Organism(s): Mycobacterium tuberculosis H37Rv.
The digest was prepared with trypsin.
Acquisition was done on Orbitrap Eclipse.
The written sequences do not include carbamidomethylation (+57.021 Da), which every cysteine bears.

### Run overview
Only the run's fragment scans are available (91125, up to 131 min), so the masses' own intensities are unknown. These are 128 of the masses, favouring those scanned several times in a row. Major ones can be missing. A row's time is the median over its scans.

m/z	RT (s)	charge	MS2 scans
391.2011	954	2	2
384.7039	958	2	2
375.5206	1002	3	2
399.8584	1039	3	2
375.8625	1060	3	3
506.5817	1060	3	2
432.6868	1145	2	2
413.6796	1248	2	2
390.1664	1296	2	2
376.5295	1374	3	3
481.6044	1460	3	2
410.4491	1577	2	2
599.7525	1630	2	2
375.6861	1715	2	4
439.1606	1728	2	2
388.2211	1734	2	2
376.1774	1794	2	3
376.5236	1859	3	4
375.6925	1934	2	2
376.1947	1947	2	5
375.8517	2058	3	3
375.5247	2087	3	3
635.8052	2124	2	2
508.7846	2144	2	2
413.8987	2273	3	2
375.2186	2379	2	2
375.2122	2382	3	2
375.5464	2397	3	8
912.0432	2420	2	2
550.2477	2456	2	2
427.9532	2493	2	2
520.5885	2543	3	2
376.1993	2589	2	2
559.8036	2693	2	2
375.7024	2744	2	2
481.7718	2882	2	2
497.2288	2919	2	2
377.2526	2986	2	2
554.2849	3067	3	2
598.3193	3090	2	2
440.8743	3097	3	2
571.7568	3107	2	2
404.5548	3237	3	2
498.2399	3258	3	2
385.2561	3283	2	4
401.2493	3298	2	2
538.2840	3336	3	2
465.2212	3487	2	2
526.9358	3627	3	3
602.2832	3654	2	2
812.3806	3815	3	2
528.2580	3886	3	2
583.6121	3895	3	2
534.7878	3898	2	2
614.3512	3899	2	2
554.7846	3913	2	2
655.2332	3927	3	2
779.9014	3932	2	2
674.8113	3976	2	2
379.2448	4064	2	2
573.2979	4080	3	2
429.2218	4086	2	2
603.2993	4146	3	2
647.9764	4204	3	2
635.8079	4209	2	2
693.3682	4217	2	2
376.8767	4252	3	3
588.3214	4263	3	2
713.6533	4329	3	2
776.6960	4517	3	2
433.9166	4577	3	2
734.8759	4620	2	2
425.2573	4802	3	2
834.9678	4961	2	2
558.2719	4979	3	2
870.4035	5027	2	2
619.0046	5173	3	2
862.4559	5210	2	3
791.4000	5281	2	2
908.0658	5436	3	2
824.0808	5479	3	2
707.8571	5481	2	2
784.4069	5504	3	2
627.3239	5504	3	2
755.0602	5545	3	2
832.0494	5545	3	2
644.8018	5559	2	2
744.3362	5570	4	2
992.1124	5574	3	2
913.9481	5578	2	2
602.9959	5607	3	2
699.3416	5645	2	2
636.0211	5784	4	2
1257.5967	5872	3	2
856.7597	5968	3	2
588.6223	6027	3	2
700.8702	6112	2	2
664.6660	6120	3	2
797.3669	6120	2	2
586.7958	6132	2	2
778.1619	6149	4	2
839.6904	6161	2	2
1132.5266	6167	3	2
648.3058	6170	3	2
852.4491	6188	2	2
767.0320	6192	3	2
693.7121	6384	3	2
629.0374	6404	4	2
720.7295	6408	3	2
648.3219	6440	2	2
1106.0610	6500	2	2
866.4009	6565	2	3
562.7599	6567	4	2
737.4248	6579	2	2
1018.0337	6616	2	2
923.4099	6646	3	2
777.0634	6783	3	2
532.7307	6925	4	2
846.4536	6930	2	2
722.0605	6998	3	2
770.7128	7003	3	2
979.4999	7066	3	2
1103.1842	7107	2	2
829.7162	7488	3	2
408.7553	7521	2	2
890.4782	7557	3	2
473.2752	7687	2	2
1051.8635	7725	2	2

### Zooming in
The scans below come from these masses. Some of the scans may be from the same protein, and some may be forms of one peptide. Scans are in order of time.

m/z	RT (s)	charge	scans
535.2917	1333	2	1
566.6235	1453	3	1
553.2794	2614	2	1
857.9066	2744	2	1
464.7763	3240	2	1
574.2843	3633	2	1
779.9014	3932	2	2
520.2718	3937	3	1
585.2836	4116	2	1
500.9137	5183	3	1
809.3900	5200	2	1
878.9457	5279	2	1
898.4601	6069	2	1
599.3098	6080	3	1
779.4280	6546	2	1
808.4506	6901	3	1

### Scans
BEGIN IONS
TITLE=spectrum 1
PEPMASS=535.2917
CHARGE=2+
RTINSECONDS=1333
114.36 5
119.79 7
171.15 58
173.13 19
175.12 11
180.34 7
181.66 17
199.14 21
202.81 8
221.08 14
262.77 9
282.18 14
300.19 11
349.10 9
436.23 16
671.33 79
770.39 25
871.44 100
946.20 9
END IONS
Annotation:
175.12: y1
671.33: y6
770.39: y7
871.44: y8
436.23: y8++
199.14: b2
300.19: b3
282.18: b3-H2O
171.15: a2
Suggested sequence: VVTVSSQGHR (confidence 90%)
From: Probable dehydrogenase/reductase (Rv0439c, O53726)

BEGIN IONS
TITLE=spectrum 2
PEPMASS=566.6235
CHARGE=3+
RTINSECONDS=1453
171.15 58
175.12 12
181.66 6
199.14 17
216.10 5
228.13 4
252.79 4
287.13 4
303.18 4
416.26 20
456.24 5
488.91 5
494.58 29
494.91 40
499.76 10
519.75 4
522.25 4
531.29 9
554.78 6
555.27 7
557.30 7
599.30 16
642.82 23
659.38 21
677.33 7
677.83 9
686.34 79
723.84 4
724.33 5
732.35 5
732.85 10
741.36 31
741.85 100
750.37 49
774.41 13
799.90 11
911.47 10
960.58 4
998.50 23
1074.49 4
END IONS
Annotation:
175.12: y1
303.18: y2
416.26: y3
531.29: y4
659.38: y5
774.41: y6
911.47: y7
456.24: y7++
998.50: y8
499.76: y8++
599.30: y10++
642.82: y11++
686.34: y12++
750.37: y13++
799.90: y14++
199.14: b2
554.78: y9-H2O++
677.33: y12-H2O++
677.83: y12-NH3++
741.36: y13-H2O++
741.85: y13-NH3++
555.27: b6-NH3
171.15: a2
216.10: internal-QS
228.13: internal-VQ
287.13: internal-SAQ
Suggested sequence: VVQSSAQSHDKDLQR (confidence 99%)
From: Probable dehydrogenase/reductase (Rv0439c, O53726)

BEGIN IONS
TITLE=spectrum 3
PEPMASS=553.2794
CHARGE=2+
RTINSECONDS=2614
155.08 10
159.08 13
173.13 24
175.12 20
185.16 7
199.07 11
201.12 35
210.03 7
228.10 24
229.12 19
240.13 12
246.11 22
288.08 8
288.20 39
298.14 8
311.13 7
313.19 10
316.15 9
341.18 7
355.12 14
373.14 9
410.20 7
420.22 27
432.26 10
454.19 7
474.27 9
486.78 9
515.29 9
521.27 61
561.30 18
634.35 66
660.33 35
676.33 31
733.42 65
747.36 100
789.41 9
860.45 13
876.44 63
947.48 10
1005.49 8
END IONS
Annotation:
175.12: y1
288.20: y2
474.27: y4
660.33: y6
747.36: y7
860.45: y8
947.48: y9
159.08: b2
246.11: b3
228.10: b3-H2O
341.18: b4-H2O
373.14: internal-GEAD
Suggested sequence: TGSISGEADLR (confidence 99%)
From: Phenolphthiocerol/phthiocerol polyketide synthase subunit A (ppsA, P9WQE7)
Probable co-eluting peptide: VESIDESVAR [z=2] - b2 229.12, b3 316.15, y4 432.26, y5 561.30, y6 676.33, y7 789.41, y8 876.44, y9 1005.49

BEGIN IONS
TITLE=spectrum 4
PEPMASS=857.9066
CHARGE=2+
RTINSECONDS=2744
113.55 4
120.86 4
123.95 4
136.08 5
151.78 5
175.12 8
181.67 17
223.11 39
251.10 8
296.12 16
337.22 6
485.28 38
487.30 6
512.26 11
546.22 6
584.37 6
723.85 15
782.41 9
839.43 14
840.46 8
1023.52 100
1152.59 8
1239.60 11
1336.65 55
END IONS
Annotation:
175.12: y1
485.28: y4
782.41: y7
839.43: y8
1023.52: y10
512.26: y10++
1239.60: y12
1336.65: y13
251.10: b2
723.85: y14-H2O++
546.22: b5-NH3
223.11: a2
136.08: imm. Y
Suggested sequence: SYQPSEPSGPAEPVNR (confidence 99%)
From: DUF6542 domain-containing protein (Rv1111c, O86351)

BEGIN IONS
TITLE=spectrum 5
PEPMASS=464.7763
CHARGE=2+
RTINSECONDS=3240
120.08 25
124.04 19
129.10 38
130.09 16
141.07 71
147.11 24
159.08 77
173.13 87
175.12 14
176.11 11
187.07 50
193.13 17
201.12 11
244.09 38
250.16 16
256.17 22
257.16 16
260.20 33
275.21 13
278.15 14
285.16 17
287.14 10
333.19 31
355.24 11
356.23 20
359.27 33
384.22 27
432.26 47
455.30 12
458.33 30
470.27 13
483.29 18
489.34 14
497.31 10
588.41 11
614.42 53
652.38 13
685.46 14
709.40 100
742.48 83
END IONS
Annotation:
147.11: y1
260.20: y2
359.27: y3
458.33: y4
614.42: y6
685.46: y7
742.48: y8
187.07: b2
244.09: b3
129.10: y1-H2O
130.09: y1-NH3
159.08: a2
256.17: internal-GVV
285.16: internal-GAGV
355.24: internal-GVVV
Suggested sequence: GEGAGVVVLK (confidence 99%)
From: Phenolphthiocerol/phthiocerol polyketide synthase subunit A (ppsA, P9WQE7) (or a close relative)

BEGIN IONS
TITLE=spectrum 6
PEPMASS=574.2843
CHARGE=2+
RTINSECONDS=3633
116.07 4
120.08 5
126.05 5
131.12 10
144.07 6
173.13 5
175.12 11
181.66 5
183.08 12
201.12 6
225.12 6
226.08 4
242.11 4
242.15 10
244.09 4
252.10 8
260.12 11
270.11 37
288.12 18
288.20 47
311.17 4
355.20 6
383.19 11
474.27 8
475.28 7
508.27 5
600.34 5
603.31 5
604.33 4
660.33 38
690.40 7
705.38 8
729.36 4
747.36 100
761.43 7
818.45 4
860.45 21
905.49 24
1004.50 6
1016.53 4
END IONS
Against scan 3, the neutral mass is about 42.01 Da heavier. Recurring here: that scan's y1, y2, y4, y6, y7 and y8. Moved by the same mass: that scan's b3 to 288.12.
Annotation:
175.12: y1
288.20: y2
474.27: y4
603.31: y5
660.33: y6
747.36: y7
860.45: y8
1004.50: y10
144.07: b1
288.12: b3
729.36: y7-H2O
183.08: b2-H2O
270.11: b3-H2O
383.19: b4-H2O
116.07: a1
260.12: a3
173.13: internal-SI-CO
201.12: internal-SI
Suggested sequence: [Acetyl]-TGSISGEADLR (confidence 99%)
From: Phenolphthiocerol/phthiocerol polyketide synthase subunit A (ppsA, P9WQE7)

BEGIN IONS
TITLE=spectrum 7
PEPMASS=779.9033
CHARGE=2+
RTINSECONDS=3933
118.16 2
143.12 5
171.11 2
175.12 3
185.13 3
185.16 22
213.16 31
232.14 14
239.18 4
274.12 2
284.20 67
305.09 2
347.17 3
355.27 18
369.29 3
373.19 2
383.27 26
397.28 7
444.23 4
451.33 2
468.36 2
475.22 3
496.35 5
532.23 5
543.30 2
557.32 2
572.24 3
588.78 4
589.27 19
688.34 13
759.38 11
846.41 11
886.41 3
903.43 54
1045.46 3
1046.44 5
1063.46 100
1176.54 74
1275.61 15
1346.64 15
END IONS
Annotation:
175.12: y1
232.14: y2
347.17: y3
475.22: y4
589.27: y5
688.34: y6
759.38: y7
846.41: y8
903.43: y9
1063.46: y10
532.23: y10++
1176.54: y11
588.78: y11++
1275.61: y12
1346.64: y13
213.16: b2
284.20: b3
383.27: b4
496.35: b5
572.24: y5-NH3
886.41: y9-NH3
1045.46: y10-H2O
1046.44: y10-NH3
185.16: a2
355.27: a4
468.36: a5
143.12: internal-AV-CO
171.11: internal-AV
185.13: internal-LA
274.12: internal-IC
305.09: internal-CGS
373.19: internal-VIC
397.28: internal-LAVI
444.23: internal-AVIC
Suggested sequence: VLAVICGSAVNQDGR (confidence 99%)
From: Phenolphthiocerol/phthiocerol polyketide synthase subunit A (ppsA, P9WQE7)

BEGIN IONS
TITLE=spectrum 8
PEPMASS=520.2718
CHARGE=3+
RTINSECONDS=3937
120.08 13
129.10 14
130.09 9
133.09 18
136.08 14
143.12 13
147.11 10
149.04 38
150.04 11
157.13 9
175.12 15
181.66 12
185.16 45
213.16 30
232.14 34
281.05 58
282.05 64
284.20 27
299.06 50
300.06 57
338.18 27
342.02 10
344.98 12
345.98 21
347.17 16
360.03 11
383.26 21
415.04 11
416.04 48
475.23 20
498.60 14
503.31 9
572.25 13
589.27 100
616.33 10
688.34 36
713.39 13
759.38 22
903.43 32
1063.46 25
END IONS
The same neutral mass as scan 7, at another charge and at about the same time. The peaks in common include that scan's y2, y3, y4, y5, y6, y7, y9 and y10.
Annotation:
175.12: y1
232.14: y2
347.17: y3
475.23: y4
589.27: y5
688.34: y6
759.38: y7
903.43: y9
1063.46: y10
213.16: b2
284.20: b3
383.26: b4
572.25: y5-NH3
185.16: a2
Suggested sequence: VLAVICGSAVNQDGR (confidence 99%)
From: Phenolphthiocerol/phthiocerol polyketide synthase subunit A (ppsA, P9WQE7)

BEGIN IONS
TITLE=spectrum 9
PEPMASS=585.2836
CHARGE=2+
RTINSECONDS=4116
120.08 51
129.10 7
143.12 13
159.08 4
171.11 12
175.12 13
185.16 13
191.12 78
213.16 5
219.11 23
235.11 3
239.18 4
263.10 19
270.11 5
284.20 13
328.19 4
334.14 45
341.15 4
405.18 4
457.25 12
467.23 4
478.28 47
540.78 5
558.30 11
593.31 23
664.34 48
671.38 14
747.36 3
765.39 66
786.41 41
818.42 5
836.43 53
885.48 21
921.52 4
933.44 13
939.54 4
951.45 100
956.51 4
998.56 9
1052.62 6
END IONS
Annotation:
175.12: y1
478.28: y4
593.31: y5
664.34: y6
765.39: y7
836.43: y8
951.45: y9
219.11: b2
334.14: b3
405.18: b4
818.42: y8-H2O
933.44: y9-H2O
467.23: y9-H2O++
191.12: a2
235.11: internal-FD-CO
263.10: internal-FD
120.08: imm. F
Suggested sequence: AFDATADGFVR (confidence 99%)
From: Phenolphthiocerol/phthiocerol polyketide synthase subunit A (ppsA, P9WQE7)
Probable co-eluting peptide: AVLVDITPQGR [z=2] - b2 171.11, b3 284.20, y4 457.25, y5 558.30, y6 671.38, y7 786.41, y8 885.48, y9 998.56

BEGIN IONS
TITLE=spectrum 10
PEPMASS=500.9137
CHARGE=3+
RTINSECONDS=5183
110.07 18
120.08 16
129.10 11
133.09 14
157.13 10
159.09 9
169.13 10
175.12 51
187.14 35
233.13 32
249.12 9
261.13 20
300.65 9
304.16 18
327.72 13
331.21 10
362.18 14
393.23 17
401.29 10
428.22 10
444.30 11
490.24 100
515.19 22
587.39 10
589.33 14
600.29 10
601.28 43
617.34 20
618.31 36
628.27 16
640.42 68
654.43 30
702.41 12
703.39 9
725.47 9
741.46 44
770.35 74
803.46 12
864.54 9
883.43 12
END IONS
Annotation:
175.12: y1
304.16: y2
490.24: y3
393.23: b4
770.35: b7
883.43: b8
600.29: y4-H2O
601.28: y4-NH3
300.65: y4-H2O++
515.19: internal-HFDD
110.07: imm. H
120.08: imm. F
159.09: imm. W
Suggested sequence: AAIHFDDLQWER (confidence 99%)
From: Probable dehydrogenase/reductase (Rv0439c, O53726)

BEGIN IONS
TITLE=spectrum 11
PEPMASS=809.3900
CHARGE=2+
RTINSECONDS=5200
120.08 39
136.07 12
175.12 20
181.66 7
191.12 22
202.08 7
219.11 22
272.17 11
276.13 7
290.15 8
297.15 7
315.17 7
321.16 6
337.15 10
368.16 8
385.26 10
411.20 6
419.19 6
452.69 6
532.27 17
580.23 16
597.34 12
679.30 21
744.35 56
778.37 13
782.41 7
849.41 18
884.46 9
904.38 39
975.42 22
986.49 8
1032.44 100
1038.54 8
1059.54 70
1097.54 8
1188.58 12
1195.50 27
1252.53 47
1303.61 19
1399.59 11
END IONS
Annotation:
175.12: y1
580.23: y5
679.30: y6
778.37: y7
849.41: y8
1059.54: y10
1188.58: y11
1303.61: y12
202.08: b2
315.17: b3
1038.54: b10
297.15: b3-H2O
Suggested sequence: NSLDEPIAVVGMGCR (confidence 99%)
From: Phenolphthiocerol/phthiocerol polyketide synthase subunit A (ppsA, P9WQE7)
Probable co-eluting peptide: FAFGYGACPDLEDR [z=2] - b2 219.11, y2 290.15, y3 419.19, y4 532.27, y6 744.35, y7 904.38, y8 975.42, y9 1032.44, y10 1195.50, y11 1252.53, y12 1399.59

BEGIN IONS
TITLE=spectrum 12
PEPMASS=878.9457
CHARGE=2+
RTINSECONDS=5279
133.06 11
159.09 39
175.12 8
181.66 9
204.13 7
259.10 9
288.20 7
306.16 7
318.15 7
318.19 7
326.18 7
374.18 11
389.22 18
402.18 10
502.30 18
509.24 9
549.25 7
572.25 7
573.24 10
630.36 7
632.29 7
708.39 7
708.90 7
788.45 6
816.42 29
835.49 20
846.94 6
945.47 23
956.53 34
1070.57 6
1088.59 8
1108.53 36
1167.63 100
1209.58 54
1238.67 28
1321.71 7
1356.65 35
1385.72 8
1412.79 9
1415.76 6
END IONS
Annotation:
175.12: y1
288.20: y2
788.45: y7
956.53: y9
1070.57: y10
1167.63: y11
1238.67: y12
1385.72: y13
259.10: b3
1321.71: y13-CH4SO
572.25: b6-H2O
573.24: b6-NH3
846.94: p-CH4SO++
318.15: internal-GLM[Oxidation]
Suggested sequence: SNGLM[Oxidation]APNPAAQMAVLR (confidence 99%)
From: Phenolphthiocerol/phthiocerol polyketide synthase subunit A (ppsA, P9WQE7)
Probable co-eluting peptide: SGAWFTYEGEQLGQGK [z=2] - y2 204.13, y4 389.22, b4 402.18, y5 502.30, b5 549.25, y6 630.36, y8 816.42, y9 945.47, y10 1108.53, y11 1209.58, y12 1356.65

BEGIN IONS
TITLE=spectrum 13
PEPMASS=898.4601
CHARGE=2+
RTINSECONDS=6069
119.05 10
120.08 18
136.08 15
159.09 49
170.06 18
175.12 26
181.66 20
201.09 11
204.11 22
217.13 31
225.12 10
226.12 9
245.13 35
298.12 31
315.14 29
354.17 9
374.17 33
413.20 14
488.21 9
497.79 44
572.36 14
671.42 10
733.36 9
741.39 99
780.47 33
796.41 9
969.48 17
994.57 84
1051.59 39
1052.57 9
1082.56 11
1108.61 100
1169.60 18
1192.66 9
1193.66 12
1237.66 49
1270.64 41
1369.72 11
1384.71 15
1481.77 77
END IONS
Annotation:
175.12: y1
572.36: y6
671.42: y7
994.57: y10
497.79: y10++
1051.59: y11
1108.61: y12
1237.66: y13
1384.71: y14
1481.77: y15
741.39: y15++
315.14: b2
796.41: y16-H2O++
298.12: b2-NH3
217.13: internal-PF-CO
226.12: internal-QP
245.13: internal-PF
374.17: internal-PFE
488.21: internal-PFEGG
120.08: imm. F
159.09: imm. W
Suggested sequence: WQPFEGGPPEVAAALAR (confidence 99%)
From: Phenolphthiocerol/phthiocerol polyketide synthase subunit A (ppsA, P9WQE7)

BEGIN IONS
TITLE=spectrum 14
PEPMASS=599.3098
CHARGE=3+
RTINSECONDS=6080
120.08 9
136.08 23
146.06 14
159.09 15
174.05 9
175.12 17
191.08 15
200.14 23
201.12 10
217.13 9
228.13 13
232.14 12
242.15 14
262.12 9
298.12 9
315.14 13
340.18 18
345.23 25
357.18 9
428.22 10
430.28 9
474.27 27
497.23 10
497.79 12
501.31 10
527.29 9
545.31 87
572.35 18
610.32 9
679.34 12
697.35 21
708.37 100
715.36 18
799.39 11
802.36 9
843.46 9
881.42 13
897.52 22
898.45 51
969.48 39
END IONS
The same neutral mass as scan 13, in a different charge state and at about the same time. Recurring here: scan 13's y1, y6 and y10++.
Annotation:
175.12: y1
430.28: y4
501.31: y5
572.35: y6
897.52: y9
497.79: y10++
802.36: b7
610.32: y13-H2O++
298.12: b2-NH3
120.08: imm. F
159.09: imm. W
Suggested sequence: WQPFEGGPPEVAAALAR (confidence 90%)
From: Phenolphthiocerol/phthiocerol polyketide synthase subunit A (ppsA, P9WQE7)

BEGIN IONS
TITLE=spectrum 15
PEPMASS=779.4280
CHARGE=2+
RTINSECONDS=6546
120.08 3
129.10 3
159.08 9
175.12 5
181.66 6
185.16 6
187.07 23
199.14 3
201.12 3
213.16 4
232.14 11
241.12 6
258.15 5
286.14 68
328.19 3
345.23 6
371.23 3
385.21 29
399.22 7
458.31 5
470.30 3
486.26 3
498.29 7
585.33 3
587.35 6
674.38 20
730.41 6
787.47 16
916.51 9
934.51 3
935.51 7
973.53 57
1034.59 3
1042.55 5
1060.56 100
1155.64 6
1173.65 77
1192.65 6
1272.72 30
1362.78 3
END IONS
Annotation:
175.12: y1
232.14: y2
345.23: y3
458.31: y4
587.35: y5
674.38: y6
787.47: y7
916.51: y8
973.53: y9
1060.56: y10
1173.65: y11
1272.72: y12
187.07: b2
286.14: b3
385.21: b4
498.29: b5
585.33: b6
1042.55: y10-H2O
1155.64: y11-H2O
159.08: a2
258.15: a3
470.30: a5
185.16: internal-VL-CO
199.14: internal-VV
201.12: internal-LS
213.16: internal-VL
Suggested sequence: DAVVLSGELSELLGR (confidence 99%)
From: Phenolphthiocerol/phthiocerol polyketide synthase subunit A (ppsA, P9WQE7)

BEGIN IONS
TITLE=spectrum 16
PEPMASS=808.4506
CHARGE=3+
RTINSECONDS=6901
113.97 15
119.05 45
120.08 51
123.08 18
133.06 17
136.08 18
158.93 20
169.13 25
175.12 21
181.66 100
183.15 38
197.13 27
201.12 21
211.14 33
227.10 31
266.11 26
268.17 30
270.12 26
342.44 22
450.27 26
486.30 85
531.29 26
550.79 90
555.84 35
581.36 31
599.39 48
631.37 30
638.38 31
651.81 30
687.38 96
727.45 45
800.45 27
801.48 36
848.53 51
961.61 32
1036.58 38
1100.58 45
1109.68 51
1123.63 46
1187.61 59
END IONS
Annotation:
175.12: y1
486.30: y4
599.39: y5
727.45: y7
1100.58: y10
550.79: y10++
1187.61: y11
197.13: b2
268.17: b3
581.36: b6
848.53: b9
961.61: b10
1036.58: y10-CH4SO
450.27: b5-H2O
169.13: a2
183.15: internal-PL-CO
201.12: internal-TV
211.14: internal-PL
227.10: internal-PE
120.08: imm. F
Suggested sequence: PVATVLGPLLFQSPEM[Oxidation]GALPTLR (confidence 99%)
From: Probable dehydrogenase/reductase (Rv0439c, O53726)

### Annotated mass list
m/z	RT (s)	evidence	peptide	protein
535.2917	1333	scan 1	VVTVSSQGHR	Probable dehydrogenase/reductase (O53726)
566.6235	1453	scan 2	VVQSSAQSHDKDLQR	Probable dehydrogenase/reductase (O53726)
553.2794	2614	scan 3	TGSISGEADLR	ppsA
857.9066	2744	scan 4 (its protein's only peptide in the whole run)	SYQPSEPSGPAEPVNR	DUF6542 domain-containing protein (O86351) (rests on one peptide)
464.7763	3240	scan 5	GEGAGVVVLK	ppsA (or a close relative)
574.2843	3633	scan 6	[Acetyl]-TGSISGEADLR	ppsA
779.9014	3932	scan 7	VLAVICGSAVNQDGR	ppsA
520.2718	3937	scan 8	VLAVICGSAVNQDGR	ppsA
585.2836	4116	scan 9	AFDATADGFVR	ppsA
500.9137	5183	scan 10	AAIHFDDLQWER	Probable dehydrogenase/reductase (O53726)
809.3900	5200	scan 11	NSLDEPIAVVGMGCR	ppsA
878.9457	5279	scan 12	SNGLM[Oxidation]APNPAAQMAVLR	ppsA
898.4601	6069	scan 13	WQPFEGGPPEVAAALAR	ppsA
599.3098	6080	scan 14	WQPFEGGPPEVAAALAR	ppsA
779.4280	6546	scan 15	DAVVLSGELSELLGR	ppsA
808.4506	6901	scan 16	PVATVLGPLLFQSPEM[Oxidation]GALPTLR	Probable dehydrogenase/reductase (O53726)

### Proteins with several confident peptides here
- Scans 1, 2, 10 and 16: 4 peptides of Probable dehydrogenase/reductase (Rv0439c, O53726). These scans cover residues 152-161, 164-175, 232-254 and 281-295 of its 311 residues.
- Scans 3, 5, 6, 7, 8, 9, 11, 12, 13, 14 and 15: 8 peptides of Phenolphthiocerol/phthiocerol polyketide synthase subunit A (ppsA, P9WQE7). These scans cover residues 2-12, 45-59, 98-112, 142-158, 326-346 and 358-389 of its 1876 residues. 1 of the peptides could also come from a close relative.